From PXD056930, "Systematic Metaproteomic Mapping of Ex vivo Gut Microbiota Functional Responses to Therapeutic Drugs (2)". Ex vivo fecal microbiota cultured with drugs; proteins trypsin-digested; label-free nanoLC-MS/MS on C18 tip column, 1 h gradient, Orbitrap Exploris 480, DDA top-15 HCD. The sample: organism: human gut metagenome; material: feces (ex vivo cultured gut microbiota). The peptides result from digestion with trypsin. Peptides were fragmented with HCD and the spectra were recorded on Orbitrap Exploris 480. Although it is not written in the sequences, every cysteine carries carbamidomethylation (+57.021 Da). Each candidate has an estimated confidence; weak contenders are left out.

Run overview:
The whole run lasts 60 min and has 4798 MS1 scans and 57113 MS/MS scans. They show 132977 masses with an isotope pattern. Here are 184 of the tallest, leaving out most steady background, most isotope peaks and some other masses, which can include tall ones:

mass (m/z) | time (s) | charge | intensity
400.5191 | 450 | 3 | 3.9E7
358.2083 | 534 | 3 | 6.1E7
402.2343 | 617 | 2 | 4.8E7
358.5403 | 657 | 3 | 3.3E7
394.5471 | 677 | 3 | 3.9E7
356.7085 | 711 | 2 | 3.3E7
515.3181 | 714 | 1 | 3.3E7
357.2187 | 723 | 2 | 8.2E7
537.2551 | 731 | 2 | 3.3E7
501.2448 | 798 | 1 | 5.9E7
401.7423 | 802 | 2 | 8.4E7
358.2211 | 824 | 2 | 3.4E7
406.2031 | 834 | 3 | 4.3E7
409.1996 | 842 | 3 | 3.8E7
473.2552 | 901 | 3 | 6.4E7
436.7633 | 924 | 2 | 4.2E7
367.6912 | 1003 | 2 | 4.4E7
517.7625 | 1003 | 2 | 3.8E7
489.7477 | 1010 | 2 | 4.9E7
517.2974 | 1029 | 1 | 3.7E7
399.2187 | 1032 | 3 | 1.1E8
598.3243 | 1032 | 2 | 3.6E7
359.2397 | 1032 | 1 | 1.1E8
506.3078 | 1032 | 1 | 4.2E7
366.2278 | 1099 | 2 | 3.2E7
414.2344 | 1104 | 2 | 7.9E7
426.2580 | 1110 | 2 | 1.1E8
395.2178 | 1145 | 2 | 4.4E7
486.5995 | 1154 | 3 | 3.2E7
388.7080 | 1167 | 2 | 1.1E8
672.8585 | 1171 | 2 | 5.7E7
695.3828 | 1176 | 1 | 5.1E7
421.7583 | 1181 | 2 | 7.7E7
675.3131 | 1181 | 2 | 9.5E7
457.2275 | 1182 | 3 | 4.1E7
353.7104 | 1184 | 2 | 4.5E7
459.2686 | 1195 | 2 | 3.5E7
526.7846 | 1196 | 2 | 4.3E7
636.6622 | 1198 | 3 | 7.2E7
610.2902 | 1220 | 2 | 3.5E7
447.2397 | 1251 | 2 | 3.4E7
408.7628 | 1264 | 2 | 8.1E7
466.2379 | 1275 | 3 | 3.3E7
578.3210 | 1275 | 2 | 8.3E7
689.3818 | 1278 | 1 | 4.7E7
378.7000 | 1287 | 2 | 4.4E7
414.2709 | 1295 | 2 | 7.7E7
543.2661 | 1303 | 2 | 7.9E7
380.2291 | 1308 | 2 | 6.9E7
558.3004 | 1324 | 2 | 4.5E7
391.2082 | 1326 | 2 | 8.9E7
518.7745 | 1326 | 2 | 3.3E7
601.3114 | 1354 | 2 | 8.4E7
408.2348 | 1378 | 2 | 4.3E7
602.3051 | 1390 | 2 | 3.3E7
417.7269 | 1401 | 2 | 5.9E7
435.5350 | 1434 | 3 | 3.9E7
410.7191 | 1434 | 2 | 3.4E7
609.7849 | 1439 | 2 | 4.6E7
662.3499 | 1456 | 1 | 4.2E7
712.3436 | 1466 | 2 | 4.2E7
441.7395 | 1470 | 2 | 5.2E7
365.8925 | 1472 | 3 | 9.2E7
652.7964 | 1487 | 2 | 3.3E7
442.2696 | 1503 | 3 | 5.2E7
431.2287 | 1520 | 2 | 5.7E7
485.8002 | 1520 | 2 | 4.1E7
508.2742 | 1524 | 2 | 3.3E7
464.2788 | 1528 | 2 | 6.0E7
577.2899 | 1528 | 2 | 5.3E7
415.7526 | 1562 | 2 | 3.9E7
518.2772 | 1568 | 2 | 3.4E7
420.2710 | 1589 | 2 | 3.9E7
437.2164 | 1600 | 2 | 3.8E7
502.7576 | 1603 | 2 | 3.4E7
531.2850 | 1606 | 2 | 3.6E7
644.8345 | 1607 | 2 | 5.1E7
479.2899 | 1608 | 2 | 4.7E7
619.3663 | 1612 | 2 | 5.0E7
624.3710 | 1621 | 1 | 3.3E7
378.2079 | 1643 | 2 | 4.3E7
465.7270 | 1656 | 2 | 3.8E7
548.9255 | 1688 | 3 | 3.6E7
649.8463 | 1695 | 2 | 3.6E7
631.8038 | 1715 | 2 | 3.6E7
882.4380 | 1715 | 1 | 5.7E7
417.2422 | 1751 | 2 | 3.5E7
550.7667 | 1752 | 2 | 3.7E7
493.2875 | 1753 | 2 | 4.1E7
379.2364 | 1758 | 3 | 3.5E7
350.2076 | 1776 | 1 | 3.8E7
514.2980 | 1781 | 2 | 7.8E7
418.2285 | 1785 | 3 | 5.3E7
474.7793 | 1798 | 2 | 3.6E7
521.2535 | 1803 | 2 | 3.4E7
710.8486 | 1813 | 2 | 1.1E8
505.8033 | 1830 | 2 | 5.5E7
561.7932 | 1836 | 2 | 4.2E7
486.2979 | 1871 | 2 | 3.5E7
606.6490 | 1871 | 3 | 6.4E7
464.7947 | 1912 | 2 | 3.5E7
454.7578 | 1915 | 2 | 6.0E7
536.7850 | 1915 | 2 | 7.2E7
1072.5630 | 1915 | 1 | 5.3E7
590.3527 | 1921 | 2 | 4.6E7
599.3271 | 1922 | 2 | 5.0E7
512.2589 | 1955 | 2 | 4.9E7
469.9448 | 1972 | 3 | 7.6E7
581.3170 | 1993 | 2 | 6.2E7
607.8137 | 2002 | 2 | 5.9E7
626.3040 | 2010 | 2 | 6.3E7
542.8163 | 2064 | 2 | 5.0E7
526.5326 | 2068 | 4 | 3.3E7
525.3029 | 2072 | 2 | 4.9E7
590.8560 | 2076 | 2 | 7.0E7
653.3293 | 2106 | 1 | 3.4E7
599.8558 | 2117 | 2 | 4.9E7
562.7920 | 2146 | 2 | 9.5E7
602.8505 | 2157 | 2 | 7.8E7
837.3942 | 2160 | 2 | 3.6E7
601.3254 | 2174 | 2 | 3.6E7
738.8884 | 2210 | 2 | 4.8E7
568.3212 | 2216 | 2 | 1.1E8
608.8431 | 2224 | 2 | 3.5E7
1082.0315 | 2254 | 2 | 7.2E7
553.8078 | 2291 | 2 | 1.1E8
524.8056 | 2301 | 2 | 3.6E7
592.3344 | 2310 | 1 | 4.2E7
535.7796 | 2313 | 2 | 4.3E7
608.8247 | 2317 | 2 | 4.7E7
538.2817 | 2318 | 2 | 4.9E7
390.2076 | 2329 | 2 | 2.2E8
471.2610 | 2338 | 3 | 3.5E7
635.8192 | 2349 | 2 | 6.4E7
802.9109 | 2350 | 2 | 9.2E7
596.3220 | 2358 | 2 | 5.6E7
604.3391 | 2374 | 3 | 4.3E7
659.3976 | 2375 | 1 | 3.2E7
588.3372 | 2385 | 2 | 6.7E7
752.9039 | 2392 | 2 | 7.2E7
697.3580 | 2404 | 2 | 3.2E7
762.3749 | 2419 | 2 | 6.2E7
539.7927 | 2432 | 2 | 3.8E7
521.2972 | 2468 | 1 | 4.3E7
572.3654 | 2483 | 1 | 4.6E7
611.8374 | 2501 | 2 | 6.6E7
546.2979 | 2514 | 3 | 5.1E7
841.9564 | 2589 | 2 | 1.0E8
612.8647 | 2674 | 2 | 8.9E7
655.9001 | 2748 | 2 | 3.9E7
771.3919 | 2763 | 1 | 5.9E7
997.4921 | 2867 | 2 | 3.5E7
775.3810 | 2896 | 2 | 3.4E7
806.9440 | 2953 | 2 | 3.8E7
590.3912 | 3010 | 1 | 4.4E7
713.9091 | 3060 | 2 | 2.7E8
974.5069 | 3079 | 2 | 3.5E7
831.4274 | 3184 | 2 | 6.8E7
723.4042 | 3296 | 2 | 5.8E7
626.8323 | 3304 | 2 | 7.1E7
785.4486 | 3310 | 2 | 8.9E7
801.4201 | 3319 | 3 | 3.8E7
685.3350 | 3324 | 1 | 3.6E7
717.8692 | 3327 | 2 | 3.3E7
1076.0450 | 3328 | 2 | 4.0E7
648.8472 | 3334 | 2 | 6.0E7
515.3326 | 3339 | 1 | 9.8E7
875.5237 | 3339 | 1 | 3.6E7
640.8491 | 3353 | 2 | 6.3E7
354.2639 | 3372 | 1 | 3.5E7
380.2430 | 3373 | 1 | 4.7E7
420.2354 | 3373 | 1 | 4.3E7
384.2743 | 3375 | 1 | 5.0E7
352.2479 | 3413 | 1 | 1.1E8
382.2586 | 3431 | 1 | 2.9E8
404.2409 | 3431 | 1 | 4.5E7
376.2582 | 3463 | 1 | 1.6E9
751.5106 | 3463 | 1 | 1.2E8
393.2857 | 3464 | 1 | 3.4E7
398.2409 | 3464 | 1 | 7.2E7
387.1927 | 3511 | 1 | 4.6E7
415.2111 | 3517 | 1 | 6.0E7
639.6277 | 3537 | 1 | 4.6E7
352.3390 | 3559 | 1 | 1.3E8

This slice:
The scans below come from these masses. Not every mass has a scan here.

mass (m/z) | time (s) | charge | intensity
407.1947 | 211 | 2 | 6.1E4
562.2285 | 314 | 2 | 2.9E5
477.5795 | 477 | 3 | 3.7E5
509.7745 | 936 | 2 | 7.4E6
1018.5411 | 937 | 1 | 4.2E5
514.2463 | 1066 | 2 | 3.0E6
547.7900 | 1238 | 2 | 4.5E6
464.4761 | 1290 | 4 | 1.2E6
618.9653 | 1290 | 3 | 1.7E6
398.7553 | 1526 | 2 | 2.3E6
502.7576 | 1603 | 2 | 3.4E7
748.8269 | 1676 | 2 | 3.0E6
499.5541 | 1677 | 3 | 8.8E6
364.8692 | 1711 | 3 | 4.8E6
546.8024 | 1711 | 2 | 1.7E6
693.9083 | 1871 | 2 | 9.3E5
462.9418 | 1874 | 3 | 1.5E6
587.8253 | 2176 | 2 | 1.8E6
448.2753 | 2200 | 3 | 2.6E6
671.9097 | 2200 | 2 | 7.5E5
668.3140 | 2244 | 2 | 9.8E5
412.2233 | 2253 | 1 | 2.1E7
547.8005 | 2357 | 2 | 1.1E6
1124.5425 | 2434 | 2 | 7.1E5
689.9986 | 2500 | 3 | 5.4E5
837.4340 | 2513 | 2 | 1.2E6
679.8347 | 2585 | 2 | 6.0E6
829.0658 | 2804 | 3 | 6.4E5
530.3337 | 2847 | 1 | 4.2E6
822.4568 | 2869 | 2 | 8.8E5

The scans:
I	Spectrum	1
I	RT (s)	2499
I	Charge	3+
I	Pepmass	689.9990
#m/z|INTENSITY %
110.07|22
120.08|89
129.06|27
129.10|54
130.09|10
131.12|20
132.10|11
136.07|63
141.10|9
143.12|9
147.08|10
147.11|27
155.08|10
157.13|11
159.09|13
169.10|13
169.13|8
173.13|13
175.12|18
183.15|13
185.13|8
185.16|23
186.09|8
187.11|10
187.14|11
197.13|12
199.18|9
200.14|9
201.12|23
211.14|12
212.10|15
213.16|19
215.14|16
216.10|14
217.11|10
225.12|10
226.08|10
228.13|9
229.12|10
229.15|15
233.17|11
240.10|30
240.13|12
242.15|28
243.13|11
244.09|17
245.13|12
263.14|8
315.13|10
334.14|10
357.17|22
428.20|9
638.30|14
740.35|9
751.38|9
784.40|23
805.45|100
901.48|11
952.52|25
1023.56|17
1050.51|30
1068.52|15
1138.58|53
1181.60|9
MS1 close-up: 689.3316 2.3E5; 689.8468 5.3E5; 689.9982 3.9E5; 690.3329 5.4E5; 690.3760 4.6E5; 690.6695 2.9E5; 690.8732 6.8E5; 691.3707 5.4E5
Peptide candidates:
1. EQENPAAFLAEKEAEYTK [fairly high, 90%]
Peak identities:
147.11	y1
1068.52	y9
1181.60	y10
784.40	y14^2
129.10	y1-H2O
130.09	y1-NH3
1050.51	y9-H2O
240.10	b2-H2O
240.13	int. PAA
120.08	immonium F
136.07	immonium Y

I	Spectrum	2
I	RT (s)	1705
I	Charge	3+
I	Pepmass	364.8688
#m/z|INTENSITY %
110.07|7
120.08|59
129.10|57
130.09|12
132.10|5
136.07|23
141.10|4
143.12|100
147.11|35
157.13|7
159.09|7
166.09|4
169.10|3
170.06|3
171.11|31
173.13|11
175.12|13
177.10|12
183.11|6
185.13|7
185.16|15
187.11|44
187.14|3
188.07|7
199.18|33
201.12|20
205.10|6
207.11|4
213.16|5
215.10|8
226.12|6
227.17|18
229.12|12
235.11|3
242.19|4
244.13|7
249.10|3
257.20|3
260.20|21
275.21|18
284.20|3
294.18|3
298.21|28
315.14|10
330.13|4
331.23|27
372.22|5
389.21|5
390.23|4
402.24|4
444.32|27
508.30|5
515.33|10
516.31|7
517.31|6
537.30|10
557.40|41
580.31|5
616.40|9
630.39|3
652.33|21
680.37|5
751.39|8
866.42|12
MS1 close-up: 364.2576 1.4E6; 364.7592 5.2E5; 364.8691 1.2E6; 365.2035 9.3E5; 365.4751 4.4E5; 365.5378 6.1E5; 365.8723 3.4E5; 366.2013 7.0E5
Peptide candidates:
1. LLDVDFDKK [high, 99%]
Peak identities:
147.11	y1
275.21	y2
390.23	y3
537.30	y4
652.33	y5
751.39	y6
866.42	y7
227.17	b2
129.10	y1-H2O
130.09	y1-NH3
257.20	y2-H2O
187.11	y3-NH3^2
199.18	a2
330.13	int. DVD
120.08	immonium F

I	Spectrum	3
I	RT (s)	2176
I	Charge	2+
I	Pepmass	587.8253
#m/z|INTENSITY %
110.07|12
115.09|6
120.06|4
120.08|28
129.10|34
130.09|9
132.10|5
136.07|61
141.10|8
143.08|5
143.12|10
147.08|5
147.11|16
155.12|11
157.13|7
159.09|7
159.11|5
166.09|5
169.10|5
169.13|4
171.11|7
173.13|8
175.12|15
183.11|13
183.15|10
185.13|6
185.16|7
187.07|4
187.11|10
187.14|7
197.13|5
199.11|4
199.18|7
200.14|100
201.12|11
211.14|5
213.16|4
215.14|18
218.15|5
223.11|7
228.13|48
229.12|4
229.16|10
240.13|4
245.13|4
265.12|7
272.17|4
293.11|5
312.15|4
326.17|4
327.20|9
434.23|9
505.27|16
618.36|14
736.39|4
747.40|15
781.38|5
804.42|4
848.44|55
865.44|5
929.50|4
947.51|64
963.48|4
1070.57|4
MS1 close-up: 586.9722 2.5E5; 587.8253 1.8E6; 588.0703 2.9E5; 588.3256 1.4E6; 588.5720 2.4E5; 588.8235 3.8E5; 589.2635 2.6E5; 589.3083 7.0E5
Peptide candidates:
1. NIVTEIAGTTR [high, 99%]
Peak identities:
175.12	y1
434.23	y4
505.27	y5
618.36	y6
747.40	y7
848.44	y8
947.51	y9
228.13	b2
327.20	b3
929.50	y9-H2O
200.14	a2
157.13	int. IA-CO
173.13	int. VT-CO
183.11	int. VT-H2O
185.13	int. IA
185.16	int. IV-CO
201.12	int. VT
213.16	int. IV

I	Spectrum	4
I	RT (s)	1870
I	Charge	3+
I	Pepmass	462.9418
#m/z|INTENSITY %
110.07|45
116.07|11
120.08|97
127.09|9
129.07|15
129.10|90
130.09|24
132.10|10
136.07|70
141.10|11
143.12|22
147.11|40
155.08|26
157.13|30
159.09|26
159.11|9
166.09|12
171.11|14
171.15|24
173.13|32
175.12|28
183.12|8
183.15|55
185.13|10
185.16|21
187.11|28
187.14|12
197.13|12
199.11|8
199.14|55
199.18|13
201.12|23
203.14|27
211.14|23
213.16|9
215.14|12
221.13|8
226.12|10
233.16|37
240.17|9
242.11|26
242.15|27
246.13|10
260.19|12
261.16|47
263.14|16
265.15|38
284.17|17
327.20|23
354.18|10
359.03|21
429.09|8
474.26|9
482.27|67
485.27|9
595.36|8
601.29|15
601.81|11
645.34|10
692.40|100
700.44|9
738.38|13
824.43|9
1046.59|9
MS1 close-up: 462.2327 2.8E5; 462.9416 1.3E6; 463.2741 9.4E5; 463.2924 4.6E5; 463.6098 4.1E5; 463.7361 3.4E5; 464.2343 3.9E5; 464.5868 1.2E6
Peptide candidates:
1. GAIVSGPIPLPTHK [high, 99%]
Peak identities:
147.11	y1
284.17	y2
482.27	y4
595.36	y5
692.40	y6
1046.59	y10
129.07	b2
242.15	b3
485.27	b6
129.10	y1-H2O
130.09	y1-NH3
242.11	int. SGP
110.07	immonium H

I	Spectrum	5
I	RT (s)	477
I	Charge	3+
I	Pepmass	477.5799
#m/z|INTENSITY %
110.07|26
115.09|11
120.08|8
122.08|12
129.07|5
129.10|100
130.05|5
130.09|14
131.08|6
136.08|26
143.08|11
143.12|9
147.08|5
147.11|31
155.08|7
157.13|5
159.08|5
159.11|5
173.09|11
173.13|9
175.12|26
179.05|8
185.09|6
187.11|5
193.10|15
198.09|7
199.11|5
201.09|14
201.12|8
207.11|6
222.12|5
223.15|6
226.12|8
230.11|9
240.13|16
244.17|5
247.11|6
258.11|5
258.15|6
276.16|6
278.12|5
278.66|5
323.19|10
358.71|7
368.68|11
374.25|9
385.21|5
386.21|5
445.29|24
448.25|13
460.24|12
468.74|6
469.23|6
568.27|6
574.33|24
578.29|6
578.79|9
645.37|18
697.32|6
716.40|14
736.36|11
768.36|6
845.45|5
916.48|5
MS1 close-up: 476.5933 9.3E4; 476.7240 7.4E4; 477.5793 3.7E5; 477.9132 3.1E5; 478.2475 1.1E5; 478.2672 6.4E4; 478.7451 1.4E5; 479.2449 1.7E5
Peptide candidates:
1. KEEEAQAARVDGK [fairly high, 90%]
Peak identities:
147.11	y1
574.33	y5
645.37	y6
323.19	y6^2
716.40	y7
358.71	y7^2
258.15	b2
129.10	y1-H2O
130.09	y1-NH3
187.11	y2-NH3
278.66	y5-H2O^2
578.29	y11-H2O^2
578.79	y11-NH3^2
240.13	b2-H2O
185.09	b3-H2O^2
697.32	b6-H2O
768.36	b7-H2O

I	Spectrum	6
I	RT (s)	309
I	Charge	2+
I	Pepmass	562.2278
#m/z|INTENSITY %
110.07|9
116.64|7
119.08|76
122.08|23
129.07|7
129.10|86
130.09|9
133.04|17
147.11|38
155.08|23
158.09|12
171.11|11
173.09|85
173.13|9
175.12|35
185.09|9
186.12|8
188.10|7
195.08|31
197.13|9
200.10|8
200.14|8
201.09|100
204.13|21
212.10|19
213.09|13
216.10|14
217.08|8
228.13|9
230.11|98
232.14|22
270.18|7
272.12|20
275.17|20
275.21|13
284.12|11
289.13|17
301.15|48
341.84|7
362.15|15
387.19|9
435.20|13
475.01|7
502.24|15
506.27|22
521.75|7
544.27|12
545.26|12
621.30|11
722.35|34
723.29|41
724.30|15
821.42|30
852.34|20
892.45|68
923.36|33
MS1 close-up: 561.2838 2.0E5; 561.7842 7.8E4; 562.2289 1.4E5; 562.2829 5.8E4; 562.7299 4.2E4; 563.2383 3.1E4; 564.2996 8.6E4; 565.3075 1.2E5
Peptide candidates:
1. AEAECGACAGK [fairly high, 95%]
Peak identities:
147.11	y1
204.13	y2
275.17	y3
435.20	y4
723.29	y7
362.15	y7^2
923.36	y9
201.09	b2
272.12	b3
129.10	y1-H2O
130.09	y1-NH3
186.12	y2-H2O
173.09	a2
133.04	immonium C(cam)

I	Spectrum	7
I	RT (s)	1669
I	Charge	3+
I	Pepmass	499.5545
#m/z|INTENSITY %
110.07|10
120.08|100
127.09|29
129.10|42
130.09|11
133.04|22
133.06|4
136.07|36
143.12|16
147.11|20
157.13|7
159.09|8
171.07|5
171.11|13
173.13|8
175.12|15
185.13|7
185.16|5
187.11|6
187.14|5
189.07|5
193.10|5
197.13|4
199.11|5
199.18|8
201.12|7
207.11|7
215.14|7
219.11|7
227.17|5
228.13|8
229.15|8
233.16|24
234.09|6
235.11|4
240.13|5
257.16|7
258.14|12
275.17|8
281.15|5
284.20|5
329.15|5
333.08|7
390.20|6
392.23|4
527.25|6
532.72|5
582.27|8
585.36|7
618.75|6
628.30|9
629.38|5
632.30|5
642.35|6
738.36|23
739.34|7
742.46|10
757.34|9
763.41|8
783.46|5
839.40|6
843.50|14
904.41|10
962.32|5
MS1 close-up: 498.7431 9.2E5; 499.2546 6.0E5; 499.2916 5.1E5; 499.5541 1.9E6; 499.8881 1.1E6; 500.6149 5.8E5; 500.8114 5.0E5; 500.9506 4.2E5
Peptide candidates:
1. LFGDCFETHDQK [high, 99%]
Peak identities:
147.11	y1
275.17	y2
390.20	y3
527.25	y4
628.30	y5
757.34	y6
904.41	y7
532.72	y8^2
618.75	y10^2
129.10	y1-H2O
130.09	y1-NH3
257.16	y2-H2O
258.14	y2-NH3
233.16	a2
333.08	int. GDC
110.07	immonium H
120.08	immonium F
133.04	immonium C(cam)

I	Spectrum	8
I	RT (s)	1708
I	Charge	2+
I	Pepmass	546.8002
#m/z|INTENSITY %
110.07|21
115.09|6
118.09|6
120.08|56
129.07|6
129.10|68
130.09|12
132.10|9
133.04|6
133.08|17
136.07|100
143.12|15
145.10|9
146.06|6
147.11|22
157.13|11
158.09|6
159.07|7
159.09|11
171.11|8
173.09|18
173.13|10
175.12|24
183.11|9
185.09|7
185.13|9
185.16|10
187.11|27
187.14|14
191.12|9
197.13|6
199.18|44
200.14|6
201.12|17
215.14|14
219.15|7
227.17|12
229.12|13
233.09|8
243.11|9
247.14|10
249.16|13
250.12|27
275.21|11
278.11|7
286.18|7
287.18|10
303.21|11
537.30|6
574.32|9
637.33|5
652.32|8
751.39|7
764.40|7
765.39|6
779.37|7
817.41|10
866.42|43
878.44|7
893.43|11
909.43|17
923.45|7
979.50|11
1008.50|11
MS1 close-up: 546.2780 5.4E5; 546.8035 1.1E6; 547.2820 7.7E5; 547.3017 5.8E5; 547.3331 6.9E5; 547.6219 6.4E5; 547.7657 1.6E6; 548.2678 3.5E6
Same neutral mass as scan 2, in a different charge state and at about the same time. The peaks in common include that scan's b2, y1, y2, y4, y5, y6 and y7.
Peptide candidates:
1. LLDVDFDKK [high, 99%]
Peak identities:
147.11	y1
275.21	y2
537.30	y4
652.32	y5
751.39	y6
866.42	y7
979.50	y8
227.17	b2
129.10	y1-H2O
130.09	y1-NH3
199.18	a2
120.08	immonium F

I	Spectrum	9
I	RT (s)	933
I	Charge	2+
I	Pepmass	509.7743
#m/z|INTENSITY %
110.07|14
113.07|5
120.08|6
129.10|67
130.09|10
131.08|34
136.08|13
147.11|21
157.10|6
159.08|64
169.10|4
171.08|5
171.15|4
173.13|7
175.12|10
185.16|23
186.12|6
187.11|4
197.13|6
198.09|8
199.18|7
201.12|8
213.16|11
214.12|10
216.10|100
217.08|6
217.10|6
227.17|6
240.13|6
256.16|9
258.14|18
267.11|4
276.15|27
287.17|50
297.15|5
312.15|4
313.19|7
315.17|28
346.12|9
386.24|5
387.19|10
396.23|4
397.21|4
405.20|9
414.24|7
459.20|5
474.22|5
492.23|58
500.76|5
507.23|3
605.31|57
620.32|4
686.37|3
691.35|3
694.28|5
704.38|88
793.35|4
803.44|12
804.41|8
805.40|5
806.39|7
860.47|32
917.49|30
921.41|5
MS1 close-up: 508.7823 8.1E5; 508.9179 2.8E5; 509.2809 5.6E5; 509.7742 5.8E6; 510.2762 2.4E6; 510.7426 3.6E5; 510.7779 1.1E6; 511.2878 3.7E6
Peptide candidates:
1. TGGVVISEEK [high, 99%]
Peak identities:
147.11	y1
276.15	y2
405.20	y3
492.23	y4
605.31	y5
704.38	y6
803.44	y7
860.47	y8
917.49	y9
159.08	b2
216.10	b3
315.17	b4
414.24	b5
129.10	y1-H2O
130.09	y1-NH3
258.14	y2-H2O
387.19	y3-H2O
474.22	y4-H2O
686.37	y6-H2O
198.09	b3-H2O
297.15	b4-H2O
131.08	a2
287.17	a4
386.24	a5
500.76	p-H2O^2
157.10	int. GV
173.13	int. IS-CO
185.16	int. VI-CO
201.12	int. IS
213.16	int. VI
214.12	int. GGV
256.16	int. GVV
313.19	int. GGVV
346.12	int. SEE
459.20	int. ISEE

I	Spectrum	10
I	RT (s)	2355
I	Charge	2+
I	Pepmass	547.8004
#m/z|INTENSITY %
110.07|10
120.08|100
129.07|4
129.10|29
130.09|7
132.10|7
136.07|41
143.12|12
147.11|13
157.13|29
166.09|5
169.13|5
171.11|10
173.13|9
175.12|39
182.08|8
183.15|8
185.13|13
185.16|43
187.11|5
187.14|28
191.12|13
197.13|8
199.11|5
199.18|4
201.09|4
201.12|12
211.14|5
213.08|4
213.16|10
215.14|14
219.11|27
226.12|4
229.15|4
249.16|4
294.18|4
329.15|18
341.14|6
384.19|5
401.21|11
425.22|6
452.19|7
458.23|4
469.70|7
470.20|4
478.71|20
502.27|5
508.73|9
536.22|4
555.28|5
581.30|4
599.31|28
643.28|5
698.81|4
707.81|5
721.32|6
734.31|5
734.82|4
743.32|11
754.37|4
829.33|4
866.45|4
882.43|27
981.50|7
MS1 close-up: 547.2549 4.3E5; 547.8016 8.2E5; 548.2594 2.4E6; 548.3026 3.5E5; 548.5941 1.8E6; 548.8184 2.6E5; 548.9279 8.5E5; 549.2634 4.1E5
Peptide candidates:
1. IVGASLEMFK [fairly high, 90%]
Peak identities:
147.11	y1
294.18	y2
425.22	y3
754.37	y6
882.43	y8
981.50	y9
213.16	b2
129.10	y1-H2O
130.09	y1-NH3
185.16	a2
120.08	immonium F

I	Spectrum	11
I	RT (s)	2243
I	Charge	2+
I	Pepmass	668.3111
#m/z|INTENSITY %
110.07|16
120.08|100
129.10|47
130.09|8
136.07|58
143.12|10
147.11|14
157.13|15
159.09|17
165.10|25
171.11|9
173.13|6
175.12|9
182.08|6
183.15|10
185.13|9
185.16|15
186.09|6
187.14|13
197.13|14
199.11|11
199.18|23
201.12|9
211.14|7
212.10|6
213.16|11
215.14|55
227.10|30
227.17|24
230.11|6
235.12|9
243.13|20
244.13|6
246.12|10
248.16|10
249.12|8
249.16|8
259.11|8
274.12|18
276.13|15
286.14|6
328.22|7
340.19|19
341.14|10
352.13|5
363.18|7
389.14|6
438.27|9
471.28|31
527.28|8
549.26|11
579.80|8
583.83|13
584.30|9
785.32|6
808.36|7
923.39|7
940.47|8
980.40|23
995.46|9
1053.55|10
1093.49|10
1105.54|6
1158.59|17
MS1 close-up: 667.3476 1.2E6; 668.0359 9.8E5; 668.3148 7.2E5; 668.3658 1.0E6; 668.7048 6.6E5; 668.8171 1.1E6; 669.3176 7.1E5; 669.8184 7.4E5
Peptide candidates:
1. ELLGDCVWDTK [fairly high, 90%]
Peak identities:
147.11	y1
248.16	y2
363.18	y3
549.26	y4
808.36	y6
923.39	y7
980.40	y8
1093.49	y9
243.13	b2
129.10	y1-H2O
130.09	y1-NH3
215.14	a2
328.22	a3
286.14	int. LGD
159.09	immonium W

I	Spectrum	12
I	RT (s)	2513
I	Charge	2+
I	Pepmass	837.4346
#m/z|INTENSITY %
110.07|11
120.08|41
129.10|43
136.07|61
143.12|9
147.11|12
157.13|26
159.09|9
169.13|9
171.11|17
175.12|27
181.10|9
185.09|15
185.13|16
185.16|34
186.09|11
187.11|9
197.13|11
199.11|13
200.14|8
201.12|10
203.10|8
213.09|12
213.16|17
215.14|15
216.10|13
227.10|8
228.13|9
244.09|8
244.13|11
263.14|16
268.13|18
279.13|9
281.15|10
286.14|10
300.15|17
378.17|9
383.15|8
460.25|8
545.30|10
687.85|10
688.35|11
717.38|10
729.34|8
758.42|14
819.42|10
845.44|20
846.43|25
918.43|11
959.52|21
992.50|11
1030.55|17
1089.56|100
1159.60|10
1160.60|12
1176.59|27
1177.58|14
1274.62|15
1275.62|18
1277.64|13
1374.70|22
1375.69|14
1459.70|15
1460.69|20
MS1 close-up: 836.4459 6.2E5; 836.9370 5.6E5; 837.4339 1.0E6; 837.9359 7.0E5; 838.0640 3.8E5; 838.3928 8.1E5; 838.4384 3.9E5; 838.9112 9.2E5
Peptide candidates:
1. AIDPTSPFSGGAILGDR [fairly high, 90%]
Peak identities:
175.12	y1
460.25	y4
758.42	y8
845.44	y9
992.50	y10
1089.56	y11
1176.59	y12
1277.64	y13
1374.70	y14
687.85	y14^2
185.13	b2
300.15	b3
157.13	a2
186.09	int. GGA
268.13	int. PTS-H2O
286.14	int. PTS
120.08	immonium F
688.35	y14^2 M+1

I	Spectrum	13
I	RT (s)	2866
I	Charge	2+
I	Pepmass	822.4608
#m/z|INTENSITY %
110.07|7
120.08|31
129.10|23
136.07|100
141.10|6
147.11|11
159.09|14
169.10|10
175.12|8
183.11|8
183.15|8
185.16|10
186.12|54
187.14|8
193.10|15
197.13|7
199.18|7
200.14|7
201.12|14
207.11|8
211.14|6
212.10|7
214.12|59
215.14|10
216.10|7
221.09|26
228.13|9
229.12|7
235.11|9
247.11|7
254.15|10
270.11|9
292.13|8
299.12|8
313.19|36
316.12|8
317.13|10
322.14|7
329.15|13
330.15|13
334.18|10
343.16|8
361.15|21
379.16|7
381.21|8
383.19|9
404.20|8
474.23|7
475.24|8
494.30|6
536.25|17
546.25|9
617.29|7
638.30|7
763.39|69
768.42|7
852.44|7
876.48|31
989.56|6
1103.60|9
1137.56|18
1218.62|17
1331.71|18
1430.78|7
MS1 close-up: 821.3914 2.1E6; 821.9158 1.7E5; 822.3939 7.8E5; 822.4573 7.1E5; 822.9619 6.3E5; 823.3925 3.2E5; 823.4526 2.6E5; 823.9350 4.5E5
Peptide candidates:
1. NVVLDNILPGDIYAK [fairly high, 90%]
Peak identities:
147.11	y1
381.21	y3
763.39	y7
876.48	y8
989.56	y9
1103.60	y10
1218.62	y11
1331.71	y12
1430.78	y13
214.12	b2
313.19	b3
768.42	b7
129.10	y1-H2O
200.14	y2-H2O
201.12	y2-NH3
638.30	b6-NH3
186.12	a2
183.15	int. LP-CO
207.11	int. YA-CO
211.14	int. LP
228.13	int. NI
229.12	int. LD
235.11	int. YA
270.11	int. PGD
343.16	int. LDN
383.19	int. LPGD
546.25	int. PGDIY
617.29	int. PGDIYA
136.07	immonium Y

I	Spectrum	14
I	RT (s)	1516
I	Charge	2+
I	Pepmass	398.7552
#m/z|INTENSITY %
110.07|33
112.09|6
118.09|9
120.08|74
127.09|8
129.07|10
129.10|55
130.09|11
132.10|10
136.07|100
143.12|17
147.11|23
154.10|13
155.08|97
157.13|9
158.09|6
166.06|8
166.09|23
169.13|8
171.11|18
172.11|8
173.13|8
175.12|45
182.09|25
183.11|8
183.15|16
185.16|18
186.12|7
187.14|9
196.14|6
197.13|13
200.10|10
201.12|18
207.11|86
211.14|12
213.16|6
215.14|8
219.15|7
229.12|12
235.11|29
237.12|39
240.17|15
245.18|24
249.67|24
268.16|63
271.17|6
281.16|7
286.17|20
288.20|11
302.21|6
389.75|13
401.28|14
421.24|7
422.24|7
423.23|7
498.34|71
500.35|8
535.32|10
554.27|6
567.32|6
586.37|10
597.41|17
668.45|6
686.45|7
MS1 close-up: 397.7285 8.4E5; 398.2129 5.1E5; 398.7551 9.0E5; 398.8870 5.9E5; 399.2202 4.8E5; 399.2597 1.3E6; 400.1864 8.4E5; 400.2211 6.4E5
Peptide candidates:
1. QAVPLLR [fairly high, 95%]
Peak identities:
175.12	y1
288.20	y2
401.28	y3
498.34	y4
249.67	y4^2
597.41	y5
200.10	b2
158.09	y1-NH3
182.09	b2-H2O
281.16	b3-H2O
172.11	a2
271.17	a3
268.16	int. AVP
112.09	immonium R-NH3

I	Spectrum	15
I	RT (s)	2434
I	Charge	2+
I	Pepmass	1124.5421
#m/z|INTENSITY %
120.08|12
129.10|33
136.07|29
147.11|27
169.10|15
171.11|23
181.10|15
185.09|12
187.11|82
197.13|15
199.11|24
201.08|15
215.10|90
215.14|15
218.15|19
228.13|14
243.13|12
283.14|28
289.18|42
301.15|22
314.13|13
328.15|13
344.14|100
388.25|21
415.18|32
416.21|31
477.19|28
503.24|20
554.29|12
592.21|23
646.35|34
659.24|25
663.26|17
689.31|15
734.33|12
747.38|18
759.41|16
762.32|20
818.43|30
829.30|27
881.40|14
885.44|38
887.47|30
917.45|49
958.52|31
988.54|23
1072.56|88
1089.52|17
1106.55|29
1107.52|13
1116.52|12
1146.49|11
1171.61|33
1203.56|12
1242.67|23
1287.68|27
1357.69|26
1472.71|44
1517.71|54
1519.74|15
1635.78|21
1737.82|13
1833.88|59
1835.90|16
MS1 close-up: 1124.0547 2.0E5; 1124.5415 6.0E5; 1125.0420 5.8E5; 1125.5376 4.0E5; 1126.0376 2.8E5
Peptide candidates:
1. DVEAPTYDDAVNAQIEEVAAK [fairly high, 90%]
Peak identities:
147.11	y1
218.15	y2
289.18	y3
388.25	y4
646.35	y6
759.41	y7
887.47	y8
958.52	y9
1072.56	y10
1171.61	y11
1242.67	y12
1357.69	y13
1472.71	y14
1635.78	y15
1833.88	y17
917.45	y17^2
215.10	b2
344.14	b3
415.18	b4
129.10	y1-H2O
187.11	a2
169.10	int. AP
171.11	int. AV
181.10	int. PT-H2O
199.11	int. PT
201.08	int. EA
215.14	int. IE-CO
243.13	int. IE
477.19	int. PTYD
663.26	int. PTYDDA
136.07	immonium Y

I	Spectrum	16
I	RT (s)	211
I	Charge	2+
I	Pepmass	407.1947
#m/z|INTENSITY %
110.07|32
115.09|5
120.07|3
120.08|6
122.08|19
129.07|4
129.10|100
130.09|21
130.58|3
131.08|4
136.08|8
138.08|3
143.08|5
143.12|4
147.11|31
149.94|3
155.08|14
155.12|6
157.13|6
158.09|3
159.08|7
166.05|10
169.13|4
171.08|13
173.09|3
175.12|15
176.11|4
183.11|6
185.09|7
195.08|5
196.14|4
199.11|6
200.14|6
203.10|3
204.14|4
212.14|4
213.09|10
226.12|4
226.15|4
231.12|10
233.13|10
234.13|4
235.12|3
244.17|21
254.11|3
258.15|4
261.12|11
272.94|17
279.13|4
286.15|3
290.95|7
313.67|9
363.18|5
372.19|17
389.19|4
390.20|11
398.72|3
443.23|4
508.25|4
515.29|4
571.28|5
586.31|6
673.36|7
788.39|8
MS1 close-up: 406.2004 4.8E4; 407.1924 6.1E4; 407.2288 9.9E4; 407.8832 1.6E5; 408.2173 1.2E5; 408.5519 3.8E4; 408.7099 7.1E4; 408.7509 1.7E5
Peptide candidates: no confident match

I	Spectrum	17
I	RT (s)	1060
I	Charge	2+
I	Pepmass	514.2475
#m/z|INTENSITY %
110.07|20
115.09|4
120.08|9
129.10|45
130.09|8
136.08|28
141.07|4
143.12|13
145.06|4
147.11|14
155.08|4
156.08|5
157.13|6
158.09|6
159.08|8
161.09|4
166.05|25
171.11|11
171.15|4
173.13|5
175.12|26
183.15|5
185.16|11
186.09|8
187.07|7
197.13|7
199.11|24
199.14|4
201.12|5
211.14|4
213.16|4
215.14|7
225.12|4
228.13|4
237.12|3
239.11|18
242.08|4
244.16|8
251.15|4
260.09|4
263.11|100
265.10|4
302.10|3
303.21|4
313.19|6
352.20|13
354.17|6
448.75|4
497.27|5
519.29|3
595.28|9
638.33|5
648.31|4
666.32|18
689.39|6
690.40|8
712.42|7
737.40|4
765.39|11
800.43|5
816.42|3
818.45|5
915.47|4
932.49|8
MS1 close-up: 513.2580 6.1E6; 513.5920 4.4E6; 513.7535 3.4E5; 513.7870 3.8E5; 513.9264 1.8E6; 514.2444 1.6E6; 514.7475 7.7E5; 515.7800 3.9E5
Peptide candidates:
1. THLQDAVPM[+15.9949] [high, 99%]
Peak identities:
166.05	y1
263.11	y2
239.11	b2
352.20	b3
595.28	b5
666.32	b6
765.39	b7
199.11	y2-CH4SO
648.31	b6-H2O
638.33	a6
110.07	immonium H

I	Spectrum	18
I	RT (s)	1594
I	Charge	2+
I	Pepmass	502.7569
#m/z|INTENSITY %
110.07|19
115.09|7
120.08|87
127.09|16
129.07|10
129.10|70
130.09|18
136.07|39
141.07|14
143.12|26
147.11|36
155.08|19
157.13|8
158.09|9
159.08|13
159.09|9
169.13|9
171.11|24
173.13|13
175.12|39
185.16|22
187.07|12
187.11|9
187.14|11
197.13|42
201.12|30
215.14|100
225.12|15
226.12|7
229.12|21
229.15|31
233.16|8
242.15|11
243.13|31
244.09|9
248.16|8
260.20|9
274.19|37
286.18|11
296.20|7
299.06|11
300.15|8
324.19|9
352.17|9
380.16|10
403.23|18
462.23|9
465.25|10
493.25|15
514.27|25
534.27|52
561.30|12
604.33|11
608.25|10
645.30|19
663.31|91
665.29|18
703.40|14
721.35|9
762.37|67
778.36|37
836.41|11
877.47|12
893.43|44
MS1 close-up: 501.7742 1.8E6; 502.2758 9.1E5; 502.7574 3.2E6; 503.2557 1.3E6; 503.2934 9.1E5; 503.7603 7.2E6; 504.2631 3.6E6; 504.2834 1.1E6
Peptide candidates: no confident match

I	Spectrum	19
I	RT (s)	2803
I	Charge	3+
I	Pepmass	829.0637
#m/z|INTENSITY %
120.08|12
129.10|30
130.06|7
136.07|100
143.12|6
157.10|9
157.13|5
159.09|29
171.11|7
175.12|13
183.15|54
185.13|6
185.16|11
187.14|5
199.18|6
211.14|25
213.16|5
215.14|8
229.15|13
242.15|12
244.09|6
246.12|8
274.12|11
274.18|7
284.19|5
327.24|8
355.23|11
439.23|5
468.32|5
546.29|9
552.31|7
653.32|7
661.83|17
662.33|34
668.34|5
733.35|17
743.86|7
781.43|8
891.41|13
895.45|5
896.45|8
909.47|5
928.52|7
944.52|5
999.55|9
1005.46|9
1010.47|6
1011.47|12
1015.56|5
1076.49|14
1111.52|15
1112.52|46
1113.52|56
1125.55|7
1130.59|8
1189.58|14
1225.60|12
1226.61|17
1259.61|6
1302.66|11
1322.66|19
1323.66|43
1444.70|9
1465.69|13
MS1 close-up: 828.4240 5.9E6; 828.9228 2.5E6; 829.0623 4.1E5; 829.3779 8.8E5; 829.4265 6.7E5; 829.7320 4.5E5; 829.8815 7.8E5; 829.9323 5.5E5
Peptide candidates:
1. GVEPIYETMPGWSESTFGVKDR [low, 60%]
2. something else [low, 40%]
Peak identities:
175.12	y1
909.47	y8
1125.55	y10
1465.69	y13
733.35	y13^2
157.10	b2
129.10	a2
120.08	immonium F
136.07	immonium Y
159.09	immonium W
Probable second peptide in the scan: LGYPITDDLDIYTR [z=2] - b2 171.11, y3 439.23, y4 552.31, y7 895.45, y8 1010.47, y9 1111.52

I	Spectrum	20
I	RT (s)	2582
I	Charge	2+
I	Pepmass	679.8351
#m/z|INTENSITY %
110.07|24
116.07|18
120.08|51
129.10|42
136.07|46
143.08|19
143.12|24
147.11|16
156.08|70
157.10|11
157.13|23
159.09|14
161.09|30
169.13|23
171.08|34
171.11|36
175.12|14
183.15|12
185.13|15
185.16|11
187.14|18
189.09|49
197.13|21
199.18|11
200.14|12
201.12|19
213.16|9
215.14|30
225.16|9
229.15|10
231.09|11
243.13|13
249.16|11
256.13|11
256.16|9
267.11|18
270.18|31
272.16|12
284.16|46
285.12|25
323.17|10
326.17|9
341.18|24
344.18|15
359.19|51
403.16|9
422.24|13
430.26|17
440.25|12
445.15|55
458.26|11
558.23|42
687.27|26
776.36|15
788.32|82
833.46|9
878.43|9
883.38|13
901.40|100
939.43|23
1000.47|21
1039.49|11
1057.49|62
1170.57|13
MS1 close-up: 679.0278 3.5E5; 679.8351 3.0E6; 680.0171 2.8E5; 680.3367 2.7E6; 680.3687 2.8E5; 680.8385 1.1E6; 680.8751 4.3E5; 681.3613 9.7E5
Peptide candidates:
1. STLGVLTELCEH [high, 99%]
Peak identities:
156.08	y1
285.12	y2
445.15	y3
558.23	y4
687.27	y5
788.32	y6
901.40	y7
1000.47	y8
1057.49	y9
1170.57	y10
189.09	b2
359.19	b4
458.26	b5
267.11	y2-H2O
883.38	y7-H2O
1039.49	y9-H2O
171.08	b2-H2O
284.16	b3-H2O
341.18	b4-H2O
440.25	b5-H2O
161.09	a2
430.26	a5
129.10	int. GV-CO
143.12	int. LG-CO
157.10	int. GV
171.11	int. LG
185.16	int. VL-CO
187.14	int. TL-CO
197.13	int. TL-H2O
213.16	int. VL
215.14	int. TL
231.09	int. TE
243.13	int. EL
270.18	int. LGV
272.16	int. TLG
326.17	int. LTE-H2O
344.18	int. LTE
403.16	int. ELC
110.07	immonium H

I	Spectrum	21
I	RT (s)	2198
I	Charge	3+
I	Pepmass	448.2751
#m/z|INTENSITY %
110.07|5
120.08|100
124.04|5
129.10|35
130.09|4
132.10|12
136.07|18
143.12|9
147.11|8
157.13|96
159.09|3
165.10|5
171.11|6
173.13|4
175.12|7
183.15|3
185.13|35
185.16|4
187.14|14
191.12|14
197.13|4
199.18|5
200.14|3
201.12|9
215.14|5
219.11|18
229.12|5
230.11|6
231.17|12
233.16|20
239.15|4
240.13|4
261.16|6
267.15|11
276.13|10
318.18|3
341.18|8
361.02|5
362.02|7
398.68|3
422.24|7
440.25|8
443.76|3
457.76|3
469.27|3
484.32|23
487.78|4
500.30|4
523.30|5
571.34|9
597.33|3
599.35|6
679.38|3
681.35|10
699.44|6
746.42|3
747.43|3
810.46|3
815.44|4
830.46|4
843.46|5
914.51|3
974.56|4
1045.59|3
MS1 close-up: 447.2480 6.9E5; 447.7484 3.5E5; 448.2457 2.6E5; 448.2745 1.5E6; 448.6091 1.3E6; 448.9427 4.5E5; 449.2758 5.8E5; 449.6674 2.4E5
Peptide candidates:
1. AILAFQKPDKVL [high, 99%]
Peak identities:
132.10	y1
231.17	y2
571.34	y5
699.44	y6
974.56	y8
487.78	y8^2
1045.59	y9
523.30	y9^2
185.13	b2
810.46	y7-NH3
157.13	a2
191.12	int. AF-CO
219.11	int. AF
276.13	int. FQ
341.18	int. KPD
440.25	int. PDKV
469.27	int. KPDK
120.08	immonium F

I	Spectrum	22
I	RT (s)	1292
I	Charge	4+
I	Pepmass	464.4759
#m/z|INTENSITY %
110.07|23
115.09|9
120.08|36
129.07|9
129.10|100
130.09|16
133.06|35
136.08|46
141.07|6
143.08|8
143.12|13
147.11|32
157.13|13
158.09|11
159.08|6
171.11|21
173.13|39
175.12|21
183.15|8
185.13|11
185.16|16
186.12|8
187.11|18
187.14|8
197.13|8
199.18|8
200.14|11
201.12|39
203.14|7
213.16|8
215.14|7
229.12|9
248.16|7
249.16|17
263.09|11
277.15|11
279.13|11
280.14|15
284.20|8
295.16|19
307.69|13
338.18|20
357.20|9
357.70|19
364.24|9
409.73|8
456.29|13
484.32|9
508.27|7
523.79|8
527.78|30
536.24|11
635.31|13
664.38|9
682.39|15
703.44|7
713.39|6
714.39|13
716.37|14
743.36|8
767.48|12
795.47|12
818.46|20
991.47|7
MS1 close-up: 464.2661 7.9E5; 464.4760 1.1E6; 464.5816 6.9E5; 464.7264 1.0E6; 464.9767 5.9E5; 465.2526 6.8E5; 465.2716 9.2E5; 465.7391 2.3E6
Peptide candidates:
1. NAEHNDGADIDDLKVTK [fairly high, 90%]
Peak identities:
147.11	y1
248.16	y2
703.44	y6
818.46	y7
409.73	y7^2
523.79	y9^2
129.10	y1-H2O
130.09	y1-NH3
158.09	a2
110.07	immonium H

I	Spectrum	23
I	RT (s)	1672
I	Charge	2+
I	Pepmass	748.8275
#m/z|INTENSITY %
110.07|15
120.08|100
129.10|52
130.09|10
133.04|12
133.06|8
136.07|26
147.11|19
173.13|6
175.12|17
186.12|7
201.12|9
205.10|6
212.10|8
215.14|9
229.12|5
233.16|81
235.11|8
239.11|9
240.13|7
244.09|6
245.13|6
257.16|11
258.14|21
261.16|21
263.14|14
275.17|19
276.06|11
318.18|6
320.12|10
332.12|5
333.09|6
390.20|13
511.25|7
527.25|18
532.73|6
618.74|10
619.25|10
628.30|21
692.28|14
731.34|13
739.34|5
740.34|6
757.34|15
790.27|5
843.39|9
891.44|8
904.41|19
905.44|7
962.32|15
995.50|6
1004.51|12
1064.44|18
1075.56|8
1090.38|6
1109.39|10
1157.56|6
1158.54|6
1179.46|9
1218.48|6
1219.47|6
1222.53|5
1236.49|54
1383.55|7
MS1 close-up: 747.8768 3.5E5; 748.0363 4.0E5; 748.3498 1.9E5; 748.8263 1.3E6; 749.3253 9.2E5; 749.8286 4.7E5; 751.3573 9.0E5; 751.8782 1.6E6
Same neutral mass as scan 7, at another charge and at about the same time. The peaks in common include that scan's y2, y3, y4, y5, y6, y7, y8^2 and y10^2.
Peptide candidates:
1. LFGDCFETHDQK [high, 99%]
Peak identities:
147.11	y1
275.17	y2
390.20	y3
527.25	y4
628.30	y5
757.34	y6
904.41	y7
1064.44	y8
532.73	y8^2
1179.46	y9
1236.49	y10
618.74	y10^2
1383.55	y11
692.28	y11^2
261.16	b2
318.18	b3
129.10	y1-H2O
130.09	y1-NH3
257.16	y2-H2O
258.14	y2-NH3
739.34	y6-H2O
1218.48	y10-H2O
1219.47	y10-NH3
233.16	a2
205.10	int. FG
239.11	int. TH
244.09	int. DQ
276.06	int. DC
320.12	int. FGD
333.09	int. GDC
110.07	immonium H
120.08	immonium F
133.04	immonium C(cam)
619.25	y10^2 M+1

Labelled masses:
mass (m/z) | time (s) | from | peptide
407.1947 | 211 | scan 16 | unknown
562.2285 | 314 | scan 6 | AEAECGACAGK
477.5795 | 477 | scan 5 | KEEEAQAARVDGK
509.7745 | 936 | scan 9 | TGGVVISEEK
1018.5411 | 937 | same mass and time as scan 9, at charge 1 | TGGVVISEEK
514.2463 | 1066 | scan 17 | THLQDAVPM[+15.9949]
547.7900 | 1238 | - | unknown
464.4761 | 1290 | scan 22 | NAEHNDGADIDDLKVTK
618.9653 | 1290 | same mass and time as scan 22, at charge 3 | NAEHNDGADIDDLKVTK
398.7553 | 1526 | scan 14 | QAVPLLR
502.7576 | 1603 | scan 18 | unknown
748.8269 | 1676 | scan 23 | LFGDCFETHDQK
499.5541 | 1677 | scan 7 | LFGDCFETHDQK
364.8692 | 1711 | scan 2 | LLDVDFDKK
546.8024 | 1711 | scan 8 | LLDVDFDKK
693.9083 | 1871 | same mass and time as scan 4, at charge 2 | GAIVSGPIPLPTHK
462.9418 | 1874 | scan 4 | GAIVSGPIPLPTHK
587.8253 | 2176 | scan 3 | NIVTEIAGTTR
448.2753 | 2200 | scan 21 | AILAFQKPDKVL
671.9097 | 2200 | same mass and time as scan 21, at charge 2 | AILAFQKPDKVL
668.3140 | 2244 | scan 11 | ELLGDCVWDTK
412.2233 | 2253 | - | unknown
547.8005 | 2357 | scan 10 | IVGASLEMFK
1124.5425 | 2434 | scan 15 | DVEAPTYDDAVNAQIEEVAAK
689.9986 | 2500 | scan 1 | EQENPAAFLAEKEAEYTK
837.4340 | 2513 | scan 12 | AIDPTSPFSGGAILGDR
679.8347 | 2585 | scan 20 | STLGVLTELCEH
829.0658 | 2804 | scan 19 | GVEPIYETMPGWSESTFGVKDR (uncertain)
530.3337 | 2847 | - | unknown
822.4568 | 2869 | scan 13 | NVVLDNILPGDIYAK